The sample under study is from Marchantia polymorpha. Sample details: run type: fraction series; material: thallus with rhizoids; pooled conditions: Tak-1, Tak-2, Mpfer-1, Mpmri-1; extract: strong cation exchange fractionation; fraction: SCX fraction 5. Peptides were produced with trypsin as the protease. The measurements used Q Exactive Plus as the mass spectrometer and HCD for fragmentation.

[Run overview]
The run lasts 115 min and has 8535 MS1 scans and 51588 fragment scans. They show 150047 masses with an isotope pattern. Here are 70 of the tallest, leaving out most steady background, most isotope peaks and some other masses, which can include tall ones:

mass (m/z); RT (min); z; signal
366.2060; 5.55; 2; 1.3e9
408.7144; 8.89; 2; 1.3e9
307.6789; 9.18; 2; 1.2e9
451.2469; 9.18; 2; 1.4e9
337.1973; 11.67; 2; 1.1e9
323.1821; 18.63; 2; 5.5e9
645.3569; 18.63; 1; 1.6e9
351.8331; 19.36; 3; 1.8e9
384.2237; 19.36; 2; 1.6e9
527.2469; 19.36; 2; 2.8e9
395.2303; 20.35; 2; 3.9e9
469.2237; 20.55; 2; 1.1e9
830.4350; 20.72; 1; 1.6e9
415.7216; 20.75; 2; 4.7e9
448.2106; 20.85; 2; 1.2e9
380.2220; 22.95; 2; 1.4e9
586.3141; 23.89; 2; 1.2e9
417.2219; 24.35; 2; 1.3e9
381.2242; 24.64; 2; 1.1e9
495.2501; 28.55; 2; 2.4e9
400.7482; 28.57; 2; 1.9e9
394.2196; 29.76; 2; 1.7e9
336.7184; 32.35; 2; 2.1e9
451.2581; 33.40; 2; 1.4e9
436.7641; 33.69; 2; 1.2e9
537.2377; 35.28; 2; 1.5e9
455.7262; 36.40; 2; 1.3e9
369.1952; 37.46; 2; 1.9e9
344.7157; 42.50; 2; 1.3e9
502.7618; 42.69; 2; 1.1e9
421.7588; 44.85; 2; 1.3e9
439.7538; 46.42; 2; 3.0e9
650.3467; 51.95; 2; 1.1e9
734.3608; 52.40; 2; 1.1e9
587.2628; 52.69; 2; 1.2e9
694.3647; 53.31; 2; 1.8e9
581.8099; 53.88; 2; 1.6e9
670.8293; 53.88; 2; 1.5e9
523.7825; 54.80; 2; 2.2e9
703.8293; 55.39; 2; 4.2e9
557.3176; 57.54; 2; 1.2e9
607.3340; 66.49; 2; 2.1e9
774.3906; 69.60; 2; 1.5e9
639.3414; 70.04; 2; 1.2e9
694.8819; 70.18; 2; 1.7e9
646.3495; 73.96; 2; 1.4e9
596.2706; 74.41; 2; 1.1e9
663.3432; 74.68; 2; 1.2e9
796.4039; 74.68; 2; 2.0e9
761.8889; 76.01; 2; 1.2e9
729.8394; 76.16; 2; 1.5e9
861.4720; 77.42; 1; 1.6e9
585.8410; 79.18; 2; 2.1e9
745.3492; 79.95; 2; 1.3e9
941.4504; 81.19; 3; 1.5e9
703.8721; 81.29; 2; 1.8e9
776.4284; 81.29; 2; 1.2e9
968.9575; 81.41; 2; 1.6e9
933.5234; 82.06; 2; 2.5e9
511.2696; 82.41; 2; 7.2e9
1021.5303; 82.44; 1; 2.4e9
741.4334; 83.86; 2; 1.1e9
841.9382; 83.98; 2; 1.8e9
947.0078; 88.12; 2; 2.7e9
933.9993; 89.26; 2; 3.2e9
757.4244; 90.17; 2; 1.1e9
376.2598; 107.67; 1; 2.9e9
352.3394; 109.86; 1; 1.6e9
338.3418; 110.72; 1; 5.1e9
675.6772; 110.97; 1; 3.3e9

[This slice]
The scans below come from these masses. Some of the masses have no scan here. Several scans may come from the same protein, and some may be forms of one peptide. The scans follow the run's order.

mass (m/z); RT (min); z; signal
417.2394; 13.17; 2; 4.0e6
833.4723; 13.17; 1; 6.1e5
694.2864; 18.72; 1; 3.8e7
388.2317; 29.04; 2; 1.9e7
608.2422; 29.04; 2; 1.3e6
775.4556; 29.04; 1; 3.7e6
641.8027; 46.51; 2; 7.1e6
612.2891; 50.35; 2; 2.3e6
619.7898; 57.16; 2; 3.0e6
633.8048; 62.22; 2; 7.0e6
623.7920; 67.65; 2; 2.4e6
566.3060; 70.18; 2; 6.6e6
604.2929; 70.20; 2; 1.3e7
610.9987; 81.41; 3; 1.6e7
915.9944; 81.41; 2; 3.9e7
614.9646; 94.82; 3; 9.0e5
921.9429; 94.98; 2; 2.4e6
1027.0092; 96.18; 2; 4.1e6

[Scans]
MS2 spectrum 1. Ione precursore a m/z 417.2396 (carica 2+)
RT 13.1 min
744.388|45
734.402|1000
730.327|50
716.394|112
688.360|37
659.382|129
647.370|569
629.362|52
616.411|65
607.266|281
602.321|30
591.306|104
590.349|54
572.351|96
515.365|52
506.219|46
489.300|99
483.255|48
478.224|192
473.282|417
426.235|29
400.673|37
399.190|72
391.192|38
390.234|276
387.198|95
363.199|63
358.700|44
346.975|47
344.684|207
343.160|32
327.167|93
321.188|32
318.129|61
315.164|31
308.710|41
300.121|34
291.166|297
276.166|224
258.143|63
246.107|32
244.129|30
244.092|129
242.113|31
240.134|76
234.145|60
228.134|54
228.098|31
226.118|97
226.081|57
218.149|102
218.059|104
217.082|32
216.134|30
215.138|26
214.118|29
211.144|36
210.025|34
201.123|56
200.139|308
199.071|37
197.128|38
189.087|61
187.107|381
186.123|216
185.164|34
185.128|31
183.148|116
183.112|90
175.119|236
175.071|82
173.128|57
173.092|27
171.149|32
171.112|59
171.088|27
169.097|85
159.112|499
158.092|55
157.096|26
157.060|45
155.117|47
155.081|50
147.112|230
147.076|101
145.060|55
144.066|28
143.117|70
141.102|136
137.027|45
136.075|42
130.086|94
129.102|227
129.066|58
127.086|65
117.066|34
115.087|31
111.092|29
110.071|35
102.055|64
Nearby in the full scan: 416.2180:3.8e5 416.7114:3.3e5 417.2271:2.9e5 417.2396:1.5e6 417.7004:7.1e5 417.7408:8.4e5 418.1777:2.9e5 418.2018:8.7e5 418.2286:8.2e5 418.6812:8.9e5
Labelled peaks: internal SG-CO 117.066, y1-H2O+ 129.102, y1-NH3+ 130.086, internal SG 145.060, y1+ 147.112, internal VG 157.096, a2+ 159.112, b2-H2O+ 169.097, internal TV-CO 173.128, internal TV-H2O 183.112, b2+ 187.107, internal TV 201.123, a3+ 216.134, b3-H2O+ 226.118, internal SGT-H2O 228.098, y2+ 234.145, internal GTV-H2O 240.134, b3+ 244.129, internal SGT 246.107, internal GTV 258.143, y3+ 291.166, b4-H2O+ 327.167, y8-H2O++ 358.700, y4+ 390.234, b5-H2O+ 426.235, y5+ 489.300, y6+ 590.349, y7-H2O+ 629.362, y7+ 647.370, y8-H2O+ 716.394, y8+ 734.402
Putative IDs:
1. VSGTVVGSK (prob. 99%)
From: Histidine--tRNA ligase, cytoplasmic (AXG93_3415s1320, A0A176WGV7)

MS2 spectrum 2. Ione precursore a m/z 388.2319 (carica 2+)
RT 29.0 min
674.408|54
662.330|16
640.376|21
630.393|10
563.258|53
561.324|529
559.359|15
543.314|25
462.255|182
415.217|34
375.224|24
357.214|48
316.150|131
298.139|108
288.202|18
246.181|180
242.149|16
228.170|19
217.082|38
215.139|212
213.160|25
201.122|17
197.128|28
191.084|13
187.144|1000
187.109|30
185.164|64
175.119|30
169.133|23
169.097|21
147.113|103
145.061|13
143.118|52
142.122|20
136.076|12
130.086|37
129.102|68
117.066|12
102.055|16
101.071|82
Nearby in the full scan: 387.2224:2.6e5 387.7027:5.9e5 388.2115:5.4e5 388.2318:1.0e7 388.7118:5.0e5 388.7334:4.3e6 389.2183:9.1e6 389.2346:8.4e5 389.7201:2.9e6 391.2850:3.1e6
Labelled peaks: immonium E 102.055, y1-H2O+ 129.102, y1-NH3+ 130.086, y1+ 147.113, internal VS-H2O 169.097, internal LV-CO 185.164, internal VS 187.109, a2+ 187.144, b2-H2O+ 197.128, internal LV 213.160, b2+ 215.139, internal SE 217.082, y2-H2O+ 228.170, y2+ 246.181, internal VSE-H2O 298.139, internal VSE 316.150, y3-H2O+ 357.214, y3+ 375.224, internal VSEV 415.217, y4+ 462.255, y5-H2O+ 543.314, y5+ 561.324, y6+ 674.408
Putative IDs:
1. TLVSEVK (prob. 98%)
From: Histidine--tRNA ligase, cytoplasmic (AXG93_3415s1320, A0A176WGV7)

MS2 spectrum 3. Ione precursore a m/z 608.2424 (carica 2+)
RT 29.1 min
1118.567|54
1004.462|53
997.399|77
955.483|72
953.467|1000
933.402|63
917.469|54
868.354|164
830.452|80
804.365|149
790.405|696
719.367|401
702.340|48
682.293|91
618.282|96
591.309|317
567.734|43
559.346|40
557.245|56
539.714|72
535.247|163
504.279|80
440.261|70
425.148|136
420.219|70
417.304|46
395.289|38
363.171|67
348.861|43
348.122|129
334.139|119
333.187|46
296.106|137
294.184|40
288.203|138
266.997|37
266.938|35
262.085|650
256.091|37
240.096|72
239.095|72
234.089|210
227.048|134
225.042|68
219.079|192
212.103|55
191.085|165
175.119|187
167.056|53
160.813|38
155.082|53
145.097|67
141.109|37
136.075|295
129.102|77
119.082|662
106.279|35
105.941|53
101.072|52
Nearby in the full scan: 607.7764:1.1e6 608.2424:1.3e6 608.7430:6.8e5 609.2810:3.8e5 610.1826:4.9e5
Labelled peaks: b2-CH4SO+ 155.082, y1+ 175.119, a2+ 191.085, b2+ 219.079, y3+ 333.187, b3+ 348.122, y4+ 420.219, y5+ 535.247, y6-CH4SO+ 618.282, y7-CH4SO+ 804.365, y7+ 868.354, y8-CH4SO+ 933.402, y8+ 997.399
Putative IDs:
1. M(+15.99)AEWM(+15.99)DSTGR (prob. 99%)
From: Histidine--tRNA ligase, cytoplasmic (AXG93_3415s1320, A0A176WGV7)

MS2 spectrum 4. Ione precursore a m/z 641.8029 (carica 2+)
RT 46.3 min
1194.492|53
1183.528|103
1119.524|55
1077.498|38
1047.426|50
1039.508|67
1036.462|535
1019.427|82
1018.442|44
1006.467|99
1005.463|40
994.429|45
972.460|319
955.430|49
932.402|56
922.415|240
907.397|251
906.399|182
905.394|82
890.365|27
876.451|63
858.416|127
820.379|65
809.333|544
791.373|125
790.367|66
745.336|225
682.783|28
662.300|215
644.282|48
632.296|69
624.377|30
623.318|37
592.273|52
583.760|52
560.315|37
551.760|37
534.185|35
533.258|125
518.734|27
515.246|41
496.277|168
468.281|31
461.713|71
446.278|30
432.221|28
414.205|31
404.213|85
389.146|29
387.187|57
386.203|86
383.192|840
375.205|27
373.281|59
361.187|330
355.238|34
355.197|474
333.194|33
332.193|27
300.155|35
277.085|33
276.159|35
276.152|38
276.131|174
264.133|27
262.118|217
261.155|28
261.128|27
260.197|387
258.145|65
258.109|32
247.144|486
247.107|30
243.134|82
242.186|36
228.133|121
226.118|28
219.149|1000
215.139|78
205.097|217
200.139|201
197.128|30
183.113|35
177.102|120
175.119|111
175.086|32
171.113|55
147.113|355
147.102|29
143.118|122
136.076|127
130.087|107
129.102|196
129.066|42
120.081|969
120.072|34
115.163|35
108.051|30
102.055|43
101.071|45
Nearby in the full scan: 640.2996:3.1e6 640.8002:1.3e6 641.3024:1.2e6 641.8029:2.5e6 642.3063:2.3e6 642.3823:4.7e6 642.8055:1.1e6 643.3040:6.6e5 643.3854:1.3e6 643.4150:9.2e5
Labelled peaks: immonium Q 101.071, immonium E 102.055, immonium F 120.081, y1-H2O+ 129.102, y1-NH3+ 130.087, y1+ 147.113, internal NI-CO 200.139, a2+ 219.149, internal NI 228.133, b2+ 247.144, internal EQ 258.109, y2-H2O+ 258.145, internal IM(+15.99) 261.128, internal FN 262.118, y2+ 276.152, internal M(+15.99)E 277.085, a3+ 333.194, b3+ 361.187, y3-H2O+ 386.203, y3-NH3+ 387.187, y3+ 404.213, y7++ 461.713, y4-H2O+ 515.246, y8++ 518.734, y4+ 533.258, internal M(+15.99)EEQ 534.185, y9-NH3++ 583.760, y9++ 592.273, y5-H2O+ 644.282, y5+ 662.300, y6-CH4SO+ 745.336, y6+ 809.333, y7-CH4SO+ 858.416, y7-NH3+ 905.394, y7+ 922.415, y8-CH4SO+ 972.460, y8-H2O+ 1018.442, y8-NH3+ 1019.427, y8+ 1036.462, y9-CH4SO+ 1119.524, y9+ 1183.528
Putative IDs:
1. VFNIM(+15.99)EEQEK (prob. 99%)
From: Histidine--tRNA ligase, cytoplasmic (AXG93_3415s1320, A0A176WGV7)
Further peaks fit a co-eluting peptide: GFAVDGSVDEQR [z=2] - y1+ 175.119, b2+ 205.097, b3+ 276.131, b4+ 375.205, y3+ 432.221, y7+ 790.367

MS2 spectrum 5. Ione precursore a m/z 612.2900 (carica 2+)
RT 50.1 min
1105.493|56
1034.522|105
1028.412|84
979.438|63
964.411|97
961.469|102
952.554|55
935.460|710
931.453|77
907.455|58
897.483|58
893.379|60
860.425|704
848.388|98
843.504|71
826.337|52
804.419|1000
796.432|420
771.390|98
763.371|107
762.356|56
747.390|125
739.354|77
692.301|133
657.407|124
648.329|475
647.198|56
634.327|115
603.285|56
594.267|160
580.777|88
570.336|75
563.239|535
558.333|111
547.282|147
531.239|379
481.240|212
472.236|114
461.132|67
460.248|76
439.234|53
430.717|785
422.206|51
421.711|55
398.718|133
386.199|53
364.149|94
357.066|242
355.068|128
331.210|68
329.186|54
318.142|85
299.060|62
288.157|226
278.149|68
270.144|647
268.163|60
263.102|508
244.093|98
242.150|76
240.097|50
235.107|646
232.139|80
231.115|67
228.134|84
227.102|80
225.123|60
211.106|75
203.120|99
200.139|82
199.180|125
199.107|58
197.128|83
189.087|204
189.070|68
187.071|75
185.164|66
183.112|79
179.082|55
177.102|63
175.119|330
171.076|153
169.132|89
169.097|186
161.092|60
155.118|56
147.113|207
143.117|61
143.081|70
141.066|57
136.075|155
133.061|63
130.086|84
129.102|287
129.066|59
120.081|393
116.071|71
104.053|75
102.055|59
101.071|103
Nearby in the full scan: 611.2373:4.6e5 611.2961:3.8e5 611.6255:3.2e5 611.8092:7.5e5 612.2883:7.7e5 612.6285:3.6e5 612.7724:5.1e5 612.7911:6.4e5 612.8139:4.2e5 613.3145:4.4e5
Labelled peaks: immonium Q 101.071, immonium E 102.055, immonium M 104.053, immonium F 120.081, y1+ 175.119, a2+ 235.107, b2+ 263.102, b3+ 364.149, y7-CH4SO++ 398.718, y7-H2O++ 421.711, y7-NH3++ 422.206, y7++ 430.717, y8-H2O++ 472.236, y8++ 481.240, y5-CH4SO+ 570.336, p-H2O++ 603.285, y5+ 634.327, y6+ 763.371, y7-CH4SO+ 796.432, y7+ 860.425, y8+ 961.469
Putative IDs:
1. DFTPEQM(+15.99)AIR (prob. 98%)
From: Histidine--tRNA ligase, cytoplasmic (AXG93_3415s1320, A0A176WGV7)

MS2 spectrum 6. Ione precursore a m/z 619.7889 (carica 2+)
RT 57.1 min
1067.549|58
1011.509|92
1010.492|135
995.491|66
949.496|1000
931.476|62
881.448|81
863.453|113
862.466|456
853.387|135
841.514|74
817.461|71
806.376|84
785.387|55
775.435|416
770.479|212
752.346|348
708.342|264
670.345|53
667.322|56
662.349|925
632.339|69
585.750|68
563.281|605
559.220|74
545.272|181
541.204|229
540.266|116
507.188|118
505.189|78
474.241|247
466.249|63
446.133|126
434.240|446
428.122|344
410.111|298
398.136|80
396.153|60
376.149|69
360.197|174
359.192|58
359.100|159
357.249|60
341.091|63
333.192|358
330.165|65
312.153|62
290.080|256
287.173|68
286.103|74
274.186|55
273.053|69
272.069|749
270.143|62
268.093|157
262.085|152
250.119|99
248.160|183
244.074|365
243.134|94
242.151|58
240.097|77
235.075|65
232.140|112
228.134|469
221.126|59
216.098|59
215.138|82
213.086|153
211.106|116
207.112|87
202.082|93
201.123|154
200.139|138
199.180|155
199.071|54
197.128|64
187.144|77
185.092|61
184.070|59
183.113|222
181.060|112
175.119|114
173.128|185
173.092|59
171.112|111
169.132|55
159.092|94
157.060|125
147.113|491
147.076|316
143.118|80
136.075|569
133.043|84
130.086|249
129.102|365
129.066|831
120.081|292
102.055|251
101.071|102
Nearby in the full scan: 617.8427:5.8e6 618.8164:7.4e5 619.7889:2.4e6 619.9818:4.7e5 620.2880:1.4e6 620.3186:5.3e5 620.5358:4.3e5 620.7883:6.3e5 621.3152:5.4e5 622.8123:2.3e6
Labelled peaks: a1+ 102.055, y1-H2O+ 129.102, y1-NH3+ 130.086, immonium C(cam) 133.043, y1+ 147.113, immonium W 159.092, a2+ 262.085, b2-H2O+ 272.069, b2+ 290.080, internal VET-H2O 312.153, internal VET 330.165, y2+ 333.192, b3-H2O+ 359.100, y3+ 434.240, b4-H2O+ 446.133, y8-H2O++ 466.249, y4-H2O+ 545.272, b5-H2O+ 559.220, y4+ 563.281, y5+ 662.349, y6+ 775.435, y7+ 862.466, y8+ 949.496
Putative IDs:
1. EC(+57.02)SSLVETWK (prob. 99%)
From: Histidine--tRNA ligase, cytoplasmic (AXG93_3415s1320, A0A176WGV7)

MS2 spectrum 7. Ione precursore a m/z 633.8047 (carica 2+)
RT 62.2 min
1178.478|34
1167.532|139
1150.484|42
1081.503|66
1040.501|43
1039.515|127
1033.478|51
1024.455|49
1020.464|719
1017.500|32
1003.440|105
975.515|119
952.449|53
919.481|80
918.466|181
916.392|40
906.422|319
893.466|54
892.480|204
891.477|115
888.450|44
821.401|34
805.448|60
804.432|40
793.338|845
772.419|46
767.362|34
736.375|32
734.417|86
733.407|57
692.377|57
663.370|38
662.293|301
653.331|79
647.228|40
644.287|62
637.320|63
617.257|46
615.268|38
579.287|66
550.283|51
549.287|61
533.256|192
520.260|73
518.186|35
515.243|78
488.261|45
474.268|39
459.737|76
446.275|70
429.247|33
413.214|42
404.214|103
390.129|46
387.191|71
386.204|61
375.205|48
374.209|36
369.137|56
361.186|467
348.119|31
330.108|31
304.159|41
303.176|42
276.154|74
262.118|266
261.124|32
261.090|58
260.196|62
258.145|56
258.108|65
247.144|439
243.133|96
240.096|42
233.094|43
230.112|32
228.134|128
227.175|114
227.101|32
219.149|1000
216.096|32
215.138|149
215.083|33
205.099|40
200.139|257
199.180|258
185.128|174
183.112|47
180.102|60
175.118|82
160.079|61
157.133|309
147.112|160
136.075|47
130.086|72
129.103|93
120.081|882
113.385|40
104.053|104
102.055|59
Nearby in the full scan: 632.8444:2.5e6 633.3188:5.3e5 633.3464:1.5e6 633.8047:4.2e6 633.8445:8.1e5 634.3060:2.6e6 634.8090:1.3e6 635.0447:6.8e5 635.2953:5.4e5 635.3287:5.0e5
Compared with scan 4, the neutral mass is about 16.00 Da lighter. Shared peaks include scan 4's b2+, b3+, y1+, y2+, y3+, y4+ and y5+. Moved by the same mass: scan 4's y6+ to 793.338, y7+ to 906.422, y8+ to 1020.464, y9+ to 1167.532.
Labelled peaks: immonium E 102.055, immonium M 104.053, immonium F 120.081, y1-H2O+ 129.103, y1-NH3+ 130.086, y1+ 147.112, internal NI-CO 200.139, a2+ 219.149, internal NI 228.134, internal EQ-CO 230.112, internal ME-CO 233.094, internal EQ-H2O 240.096, b2+ 247.144, internal EQ 258.108, y2-H2O+ 258.145, internal ME 261.090, internal FN 262.118, y2+ 276.154, b3+ 361.186, y3-H2O+ 386.204, internal MEE 390.129, y3+ 404.214, a4+ 446.275, b4+ 474.268, y4-H2O+ 515.243, internal MEEQ 518.186, y4+ 533.256, y5-H2O+ 644.287, y5+ 662.293, y6+ 793.338, y7+ 906.422, y8-NH3+ 1003.440, y8+ 1020.464, y9+ 1167.532
Putative IDs:
1. VFNIMEEQEK (prob. 99%)
From: Histidine--tRNA ligase, cytoplasmic (AXG93_3415s1320, A0A176WGV7)
Further peaks fit a co-eluting peptide: ILM(+15.99)SAALSSDLK [z=2] - b2+ 227.175, y2+ 260.196, b3+ 374.209, y5+ 549.287, y7+ 733.407, y9+ 891.477

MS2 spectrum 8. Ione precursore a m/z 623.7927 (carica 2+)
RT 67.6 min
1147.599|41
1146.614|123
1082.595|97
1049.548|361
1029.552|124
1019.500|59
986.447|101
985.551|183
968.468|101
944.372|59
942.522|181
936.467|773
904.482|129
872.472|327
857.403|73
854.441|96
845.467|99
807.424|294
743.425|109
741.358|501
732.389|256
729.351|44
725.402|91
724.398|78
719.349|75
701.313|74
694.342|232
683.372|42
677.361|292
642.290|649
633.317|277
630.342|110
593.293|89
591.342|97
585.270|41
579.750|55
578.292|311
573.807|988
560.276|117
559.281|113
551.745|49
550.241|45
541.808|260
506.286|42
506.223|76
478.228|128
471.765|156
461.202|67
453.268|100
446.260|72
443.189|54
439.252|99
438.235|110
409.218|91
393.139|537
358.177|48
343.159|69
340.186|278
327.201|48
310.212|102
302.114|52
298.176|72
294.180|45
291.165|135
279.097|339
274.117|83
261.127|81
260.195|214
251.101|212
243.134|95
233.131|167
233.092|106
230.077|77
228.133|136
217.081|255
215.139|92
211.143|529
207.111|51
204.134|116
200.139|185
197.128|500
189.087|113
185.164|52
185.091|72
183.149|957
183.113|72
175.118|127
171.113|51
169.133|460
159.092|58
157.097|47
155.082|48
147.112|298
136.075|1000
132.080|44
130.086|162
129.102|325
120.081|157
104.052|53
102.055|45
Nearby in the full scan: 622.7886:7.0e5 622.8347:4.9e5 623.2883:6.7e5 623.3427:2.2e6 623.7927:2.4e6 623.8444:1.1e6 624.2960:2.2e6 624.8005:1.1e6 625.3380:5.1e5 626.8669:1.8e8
Labelled peaks: immonium M 104.052, immonium F 120.081, y1-H2O+ 129.102, y1-NH3+ 130.086, immonium Y 136.075, y1+ 147.112, y2+ 204.134, a2+ 251.101, b2+ 279.097, y3+ 291.165, internal NLV 327.201, internal DNL 343.159, b3+ 393.139, y4+ 438.235, a4+ 478.228, b4+ 506.223, y6-CH4SO+ 578.292, y5+ 585.270, y6+ 642.290, y7-CH4SO+ 677.361, y7+ 741.358, y8+ 854.441, y9-CH4SO+ 904.482
Putative IDs:
1. YDNLVGM(+15.99)FSGK (prob. 99%)
From: Histidine--tRNA ligase, cytoplasmic (AXG93_3415s1320, A0A176WGV7)
Further peaks fit a co-eluting peptide: VPIEITM(+15.99)GELK [z=2] - b2+ 197.128, y2+ 260.195, b3+ 310.212, b4+ 439.252, y4+ 446.260, y5+ 593.293, y6+ 694.342, y7+ 807.424, y8+ 936.467, y9+ 1049.548

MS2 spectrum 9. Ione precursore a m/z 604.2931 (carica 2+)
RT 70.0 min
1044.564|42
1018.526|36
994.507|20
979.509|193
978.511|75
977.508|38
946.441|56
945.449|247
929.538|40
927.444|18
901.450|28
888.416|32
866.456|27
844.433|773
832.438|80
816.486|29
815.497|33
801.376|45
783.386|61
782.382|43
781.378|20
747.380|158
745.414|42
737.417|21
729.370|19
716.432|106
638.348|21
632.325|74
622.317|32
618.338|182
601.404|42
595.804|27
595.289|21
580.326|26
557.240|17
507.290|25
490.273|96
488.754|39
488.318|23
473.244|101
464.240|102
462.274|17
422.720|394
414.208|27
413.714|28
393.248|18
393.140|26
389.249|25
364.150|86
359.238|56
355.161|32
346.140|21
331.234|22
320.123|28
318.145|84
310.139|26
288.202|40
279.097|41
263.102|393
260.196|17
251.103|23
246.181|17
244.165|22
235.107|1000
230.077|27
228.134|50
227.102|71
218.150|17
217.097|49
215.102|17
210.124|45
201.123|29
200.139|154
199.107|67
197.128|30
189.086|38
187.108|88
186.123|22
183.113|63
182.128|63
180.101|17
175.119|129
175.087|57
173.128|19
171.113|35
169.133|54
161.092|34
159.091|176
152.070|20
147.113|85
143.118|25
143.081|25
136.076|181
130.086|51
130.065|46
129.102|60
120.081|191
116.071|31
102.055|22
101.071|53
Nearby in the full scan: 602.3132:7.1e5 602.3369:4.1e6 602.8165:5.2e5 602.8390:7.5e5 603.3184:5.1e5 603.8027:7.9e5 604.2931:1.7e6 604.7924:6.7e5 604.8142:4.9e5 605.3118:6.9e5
Relative to scan 5, the neutral mass is about 15.99 Da lighter. Shared peaks include scan 5's b2+, b3+ and y1+. Moved by the same mass, divided by the ion's charge: scan 5's y5+ to 618.338, y6+ to 747.380, y7+ to 844.433, y7++ to 422.720, y8++ to 473.244.
Labelled peaks: immonium Q 101.071, immonium E 102.055, immonium F 120.081, internal TP-CO 171.113, y1+ 175.119, internal TP 199.107, internal PE 227.102, a2+ 235.107, b2+ 263.102, y2+ 288.202, b3-H2O+ 346.140, internal PEQ 355.161, y3+ 359.238, b3+ 364.150, y7-H2O++ 413.714, y7-NH3++ 414.208, y7++ 422.720, y8-H2O++ 464.240, y8++ 473.244, internal PEQMA 557.240, p-H2O++ 595.289, y5+ 618.338, y6-H2O+ 729.370, y6+ 747.380, y7+ 844.433
Putative IDs:
1. DFTPEQMAIR (prob. 99%)
From: Histidine--tRNA ligase, cytoplasmic (AXG93_3415s1320, A0A176WGV7)
Further peaks fit a co-eluting peptide: YDNVDLVTIR [z=2] - b2+ 279.097, y3+ 389.249, b3+ 393.140, y4+ 488.318, y5+ 601.404, y6+ 716.432, y7+ 815.497, y8+ 929.538, y9+ 1044.564

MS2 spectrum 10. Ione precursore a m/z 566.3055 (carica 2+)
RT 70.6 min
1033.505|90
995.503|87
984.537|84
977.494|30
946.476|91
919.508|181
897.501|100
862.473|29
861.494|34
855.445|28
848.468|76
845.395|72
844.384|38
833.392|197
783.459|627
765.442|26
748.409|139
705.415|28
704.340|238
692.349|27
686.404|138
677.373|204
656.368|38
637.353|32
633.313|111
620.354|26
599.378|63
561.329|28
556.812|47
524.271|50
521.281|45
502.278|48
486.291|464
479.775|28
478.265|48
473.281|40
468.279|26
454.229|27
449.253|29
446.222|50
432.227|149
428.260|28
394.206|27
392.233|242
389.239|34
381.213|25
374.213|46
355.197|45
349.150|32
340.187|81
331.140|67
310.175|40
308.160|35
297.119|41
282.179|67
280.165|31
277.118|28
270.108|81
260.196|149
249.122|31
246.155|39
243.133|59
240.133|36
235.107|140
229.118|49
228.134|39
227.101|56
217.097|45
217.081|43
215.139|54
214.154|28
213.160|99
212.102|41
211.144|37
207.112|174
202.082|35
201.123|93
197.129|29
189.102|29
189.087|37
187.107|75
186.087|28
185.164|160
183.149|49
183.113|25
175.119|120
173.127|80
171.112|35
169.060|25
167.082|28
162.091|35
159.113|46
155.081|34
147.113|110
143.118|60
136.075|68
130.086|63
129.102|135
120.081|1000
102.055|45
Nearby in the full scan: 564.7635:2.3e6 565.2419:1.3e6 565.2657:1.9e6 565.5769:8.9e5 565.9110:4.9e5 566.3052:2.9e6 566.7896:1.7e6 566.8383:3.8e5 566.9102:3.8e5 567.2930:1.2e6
Labelled peaks: immonium E 102.055, immonium F 120.081, y1-H2O+ 129.102, y1-NH3+ 130.086, y1+ 147.113, internal SL-CO 173.127, internal SL-H2O 183.113, internal LP-CO 183.149, internal SL 201.123, internal SN 202.082, a2+ 207.112, internal LP 211.144, internal NP 212.102, internal EL-CO 215.139, b2-H2O+ 217.097, internal PE 227.101, b2+ 235.107, internal EL 243.133, y2+ 260.196, b3-H2O+ 331.140, internal LPE 340.187, b3+ 349.150, y3+ 389.239, y7++ 392.233, y8++ 449.253, y4-H2O+ 468.279, y4+ 486.291, internal PSLPE 524.271, y5+ 599.378, internal PSLPEL 637.353, y6+ 686.404, y7-H2O+ 765.442, y7+ 783.459, y8+ 897.501, y9+ 984.537
Putative IDs:
1. FSNPSLPELK (prob. 99%)
From: Histidine--tRNA ligase, cytoplasmic (AXG93_3415s1320, A0A176WGV7)

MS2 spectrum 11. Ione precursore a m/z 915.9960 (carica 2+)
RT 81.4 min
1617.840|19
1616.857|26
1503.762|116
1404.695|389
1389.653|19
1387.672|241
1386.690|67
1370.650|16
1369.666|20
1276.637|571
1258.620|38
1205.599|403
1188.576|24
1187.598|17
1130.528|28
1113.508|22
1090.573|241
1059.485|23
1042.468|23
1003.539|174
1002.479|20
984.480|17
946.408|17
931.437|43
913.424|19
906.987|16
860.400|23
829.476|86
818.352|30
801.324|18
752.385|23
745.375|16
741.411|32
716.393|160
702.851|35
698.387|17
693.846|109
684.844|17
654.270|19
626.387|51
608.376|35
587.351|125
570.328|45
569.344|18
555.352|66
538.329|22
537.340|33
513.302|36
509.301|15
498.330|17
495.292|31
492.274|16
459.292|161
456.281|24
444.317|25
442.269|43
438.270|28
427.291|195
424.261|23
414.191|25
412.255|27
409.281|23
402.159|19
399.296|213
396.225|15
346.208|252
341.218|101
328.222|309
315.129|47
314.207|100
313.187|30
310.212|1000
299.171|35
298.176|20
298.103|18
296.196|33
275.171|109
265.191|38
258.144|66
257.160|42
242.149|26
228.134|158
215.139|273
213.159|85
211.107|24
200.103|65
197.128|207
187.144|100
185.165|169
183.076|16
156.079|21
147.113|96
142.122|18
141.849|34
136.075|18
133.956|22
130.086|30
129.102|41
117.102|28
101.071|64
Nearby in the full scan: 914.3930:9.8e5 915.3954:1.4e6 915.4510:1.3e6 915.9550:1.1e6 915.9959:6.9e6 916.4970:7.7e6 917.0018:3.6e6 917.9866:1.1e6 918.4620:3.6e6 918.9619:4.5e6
Labelled peaks: immonium Q 101.071, y1-H2O+ 129.102, y1-NH3+ 130.086, y1+ 147.113, internal LV-CO 185.165, a2+ 187.144, b2-H2O+ 197.128, internal QA 200.103, internal LV 213.159, b2+ 215.139, internal VQ 228.134, internal QL 242.149, y2-H2O+ 257.160, y2-NH3+ 258.144, y2+ 275.171, internal TLV-H2O 296.196, internal VQA 299.171, b3-H2O+ 310.212, internal QLA 313.187, internal TLV 314.207, internal QAD 315.129, b3+ 328.222, internal LVQ 341.218, y3+ 346.208, a4+ 399.296, internal QADS 402.159, b4-H2O+ 409.281, internal LVQA 412.255, b4+ 427.291, y4-NH3+ 442.269, y4+ 459.292, b5-H2O+ 537.340, b5+ 555.352, y5-NH3+ 570.328, y5+ 587.351, b6-H2O+ 608.376, b6+ 626.387, y13-H2O++ 693.846, y6-H2O+ 698.387, y13++ 702.851, y6+ 716.393, b7+ 741.411, y14++ 752.385, y7+ 829.476, p-H2O++ 906.987, y9+ 1003.539, y10+ 1090.573, y11-H2O+ 1187.598, y11-NH3+ 1188.576, y11+ 1205.599, y12-H2O+ 1258.620, y12+ 1276.637, y13-H2O+ 1386.690, y13-NH3+ 1387.672, y13+ 1404.695, y14+ 1503.762, y15+ 1616.857
Putative IDs:
1. LTLVQADSSSLEQLAQK (prob. 99%)
From: Histidine--tRNA ligase, cytoplasmic (AXG93_3415s1320, A0A176WGV7)

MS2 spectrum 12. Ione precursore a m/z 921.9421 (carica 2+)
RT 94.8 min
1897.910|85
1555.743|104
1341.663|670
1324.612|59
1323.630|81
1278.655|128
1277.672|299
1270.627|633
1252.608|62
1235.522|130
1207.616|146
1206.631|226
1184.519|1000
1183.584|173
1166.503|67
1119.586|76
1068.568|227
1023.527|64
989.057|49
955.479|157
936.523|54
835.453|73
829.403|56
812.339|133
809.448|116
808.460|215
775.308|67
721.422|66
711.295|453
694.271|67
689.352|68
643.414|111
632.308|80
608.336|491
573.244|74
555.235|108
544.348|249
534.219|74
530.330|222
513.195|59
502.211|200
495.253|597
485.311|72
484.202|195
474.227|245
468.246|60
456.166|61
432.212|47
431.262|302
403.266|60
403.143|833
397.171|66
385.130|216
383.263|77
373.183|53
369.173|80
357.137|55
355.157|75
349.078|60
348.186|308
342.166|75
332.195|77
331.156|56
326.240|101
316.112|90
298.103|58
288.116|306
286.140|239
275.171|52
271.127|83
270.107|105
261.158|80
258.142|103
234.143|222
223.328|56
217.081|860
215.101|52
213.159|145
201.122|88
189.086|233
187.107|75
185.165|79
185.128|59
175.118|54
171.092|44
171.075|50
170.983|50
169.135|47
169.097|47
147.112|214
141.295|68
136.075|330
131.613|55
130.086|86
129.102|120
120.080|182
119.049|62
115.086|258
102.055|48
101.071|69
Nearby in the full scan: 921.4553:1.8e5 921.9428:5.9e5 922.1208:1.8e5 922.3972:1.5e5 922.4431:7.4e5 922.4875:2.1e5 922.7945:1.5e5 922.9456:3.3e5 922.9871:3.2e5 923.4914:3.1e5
Labelled peaks: immonium E 102.055, immonium F 120.080, y1-H2O+ 129.102, y1-NH3+ 130.086, y1+ 147.112, internal DV-CO 187.107, a2+ 189.086, internal SI 201.122, internal DV 215.101, b2+ 217.081, y2+ 234.143, internal VAS 258.142, internal LF 261.158, b3-H2O+ 270.107, internal ADV 286.140, b3+ 288.116, internal EAD-H2O 298.103, internal EAD 316.112, y3-NH3+ 331.156, y3+ 348.186, b4-H2O+ 385.130, b4+ 403.143, b5-H2O+ 484.202, y4+ 495.253, b5+ 502.211, b6-H2O+ 555.235, b6+ 573.244, y5+ 608.336, y6+ 721.422, b8+ 775.308, y7+ 808.460, y8+ 955.479, y9+ 1068.568, y10+ 1183.584, y11-CH4SO+ 1206.631, b12+ 1235.522, y11-H2O+ 1252.608, y11+ 1270.627, y12-CH4SO+ 1277.672, y12+ 1341.663, y14+ 1555.743
Putative IDs:
1. SEADVASDLM(+15.99)SILFNSK (prob. 99%)
From: Histidine--tRNA ligase, cytoplasmic (AXG93_3415s1320, A0A176WGV7)

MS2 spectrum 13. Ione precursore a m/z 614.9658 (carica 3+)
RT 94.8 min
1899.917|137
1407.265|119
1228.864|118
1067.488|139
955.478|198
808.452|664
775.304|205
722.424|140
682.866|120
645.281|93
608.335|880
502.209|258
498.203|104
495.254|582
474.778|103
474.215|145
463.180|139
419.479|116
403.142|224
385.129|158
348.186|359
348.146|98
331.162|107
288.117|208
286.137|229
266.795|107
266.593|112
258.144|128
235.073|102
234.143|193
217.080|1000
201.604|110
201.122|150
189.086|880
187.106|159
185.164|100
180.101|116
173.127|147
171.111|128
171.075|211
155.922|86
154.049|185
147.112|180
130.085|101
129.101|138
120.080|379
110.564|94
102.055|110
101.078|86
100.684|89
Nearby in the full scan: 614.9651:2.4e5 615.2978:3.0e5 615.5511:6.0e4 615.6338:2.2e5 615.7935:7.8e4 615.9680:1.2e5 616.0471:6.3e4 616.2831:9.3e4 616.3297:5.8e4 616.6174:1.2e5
The same neutral mass as scan 12, in a different charge state and at about the same time. Recurring here: that scan's b8+, y1+, y2+, y3+, y4+, y5+, y7+ and y8+.
Labelled peaks: immonium E 102.055, immonium F 120.080, y1-H2O+ 129.101, y1-NH3+ 130.085, y1+ 147.112, internal VA 171.111, internal SI-CO 173.127, a2+ 189.086, internal SI 201.122, b2+ 217.080, y2+ 234.143, internal M(+15.99)S 235.073, internal VAS 258.144, internal ADV 286.137, b3+ 288.117, y3-NH3+ 331.162, y3+ 348.186, b4-H2O+ 385.129, b4+ 403.142, internal SDLM(+15.99) 463.180, a5+ 474.215, y4+ 495.254, b5+ 502.209, y5+ 608.335, b8+ 775.304, y7+ 808.452, y8+ 955.478
Putative IDs:
1. SEADVASDLM(+15.99)SILFNSK (prob. 99%)
From: Histidine--tRNA ligase, cytoplasmic (AXG93_3415s1320, A0A176WGV7)

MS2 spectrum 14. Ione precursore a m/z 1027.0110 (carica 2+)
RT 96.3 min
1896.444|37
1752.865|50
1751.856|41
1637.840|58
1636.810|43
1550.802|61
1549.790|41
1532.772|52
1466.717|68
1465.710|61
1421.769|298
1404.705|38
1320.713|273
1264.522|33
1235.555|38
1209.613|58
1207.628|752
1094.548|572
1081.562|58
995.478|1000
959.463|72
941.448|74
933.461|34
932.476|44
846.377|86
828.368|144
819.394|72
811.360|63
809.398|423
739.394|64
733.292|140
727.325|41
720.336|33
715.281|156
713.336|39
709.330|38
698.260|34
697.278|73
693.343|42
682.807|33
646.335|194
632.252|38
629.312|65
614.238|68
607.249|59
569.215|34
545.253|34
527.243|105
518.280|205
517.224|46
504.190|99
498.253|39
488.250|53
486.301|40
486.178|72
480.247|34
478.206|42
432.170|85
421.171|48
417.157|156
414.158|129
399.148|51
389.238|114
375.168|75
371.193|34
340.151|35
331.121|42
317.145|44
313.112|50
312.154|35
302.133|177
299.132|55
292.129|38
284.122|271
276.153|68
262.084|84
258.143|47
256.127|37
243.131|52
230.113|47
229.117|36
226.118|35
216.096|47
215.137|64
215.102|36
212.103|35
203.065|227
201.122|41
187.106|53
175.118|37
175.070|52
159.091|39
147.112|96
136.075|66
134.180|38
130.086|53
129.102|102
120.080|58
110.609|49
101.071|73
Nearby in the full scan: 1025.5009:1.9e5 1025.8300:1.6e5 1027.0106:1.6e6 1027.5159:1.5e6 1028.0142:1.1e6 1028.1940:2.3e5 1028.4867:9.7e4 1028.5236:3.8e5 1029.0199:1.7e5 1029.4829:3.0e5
Labelled peaks: immonium Q 101.071, y1-H2O+ 129.102, y1-NH3+ 130.086, immonium Y 136.075, y1+ 147.112, immonium W 159.091, a2+ 175.070, internal SV 187.106, b2+ 203.065, internal QT-H2O 212.103, internal VD 215.102, internal TI 215.137, internal SQ 216.096, internal QT 230.113, internal EL 243.131, y2-H2O+ 258.143, y2+ 276.153, b3-H2O+ 284.122, internal YQ 292.129, internal SQT-H2O 299.132, b3+ 302.133, internal DSQ-H2O 313.112, internal SQT 317.145, internal DSQ 331.121, internal QEL 371.193, y3+ 389.238, b4-H2O+ 399.148, b4+ 417.157, internal YQE 421.171, internal DSQT 432.170, internal WYQ 478.206, b5-H2O+ 486.178, b5+ 504.190, y4+ 518.280, internal WYQE 607.249, b6-H2O+ 614.238, y5-NH3+ 629.312, b6+ 632.252, y5+ 646.335, b7-H2O+ 715.281, b7+ 733.292, y6+ 809.398, b8-H2O+ 828.368, b8+ 846.377, b9-H2O+ 941.448, b9+ 959.463, y7+ 995.478, y8+ 1094.548, y9+ 1207.628, y10+ 1320.713, y11+ 1421.769, y14+ 1751.856, y14+ iso1 1752.865
Putative IDs:
1. DSVDSQTILVWYQELEK (prob. 99%)
From: Histidine--tRNA ligase, cytoplasmic (AXG93_3415s1320, A0A176WGV7)

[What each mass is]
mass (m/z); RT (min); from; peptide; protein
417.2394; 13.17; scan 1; VSGTVVGSK; Histidine--tRNA ligase, cytoplasmic (A0A176WGV7)
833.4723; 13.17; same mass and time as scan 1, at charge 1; VSGTVVGSK; Histidine--tRNA ligase, cytoplasmic (A0A176WGV7)
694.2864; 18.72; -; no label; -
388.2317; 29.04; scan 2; TLVSEVK; Histidine--tRNA ligase, cytoplasmic (A0A176WGV7)
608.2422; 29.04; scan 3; M(+15.99)AEWM(+15.99)DSTGR; Histidine--tRNA ligase, cytoplasmic (A0A176WGV7)
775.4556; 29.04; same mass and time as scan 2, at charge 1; TLVSEVK; Histidine--tRNA ligase, cytoplasmic (A0A176WGV7)
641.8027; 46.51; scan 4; VFNIM(+15.99)EEQEK; Histidine--tRNA ligase, cytoplasmic (A0A176WGV7)
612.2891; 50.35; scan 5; DFTPEQM(+15.99)AIR; Histidine--tRNA ligase, cytoplasmic (A0A176WGV7)
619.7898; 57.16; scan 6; EC(+57.02)SSLVETWK; Histidine--tRNA ligase, cytoplasmic (A0A176WGV7)
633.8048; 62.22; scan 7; VFNIMEEQEK; Histidine--tRNA ligase, cytoplasmic (A0A176WGV7)
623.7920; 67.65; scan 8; YDNLVGM(+15.99)FSGK; Histidine--tRNA ligase, cytoplasmic (A0A176WGV7)
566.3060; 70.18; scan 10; FSNPSLPELK; Histidine--tRNA ligase, cytoplasmic (A0A176WGV7)
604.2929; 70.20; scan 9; DFTPEQMAIR; Histidine--tRNA ligase, cytoplasmic (A0A176WGV7)
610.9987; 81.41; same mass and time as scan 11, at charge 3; LTLVQADSSSLEQLAQK; Histidine--tRNA ligase, cytoplasmic (A0A176WGV7)
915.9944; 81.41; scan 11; LTLVQADSSSLEQLAQK; Histidine--tRNA ligase, cytoplasmic (A0A176WGV7)
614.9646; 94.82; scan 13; SEADVASDLM(+15.99)SILFNSK; Histidine--tRNA ligase, cytoplasmic (A0A176WGV7)
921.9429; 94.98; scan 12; SEADVASDLM(+15.99)SILFNSK; Histidine--tRNA ligase, cytoplasmic (A0A176WGV7)
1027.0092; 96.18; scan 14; DSVDSQTILVWYQELEK; Histidine--tRNA ligase, cytoplasmic (A0A176WGV7)

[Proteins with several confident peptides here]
- Scans 1, 2, 3, 4, 5, 6, 7, 8, 9, 10, 11, 12, 13 and 14: 11 peptides of Histidine--tRNA ligase, cytoplasmic (AXG93_3415s1320, A0A176WGV7). These scans cover residues 4-12, 28-44, 252-268, 392-401, 411-420, 517-550, 570-579, 862-872 and 886-895 of its 1002 residues.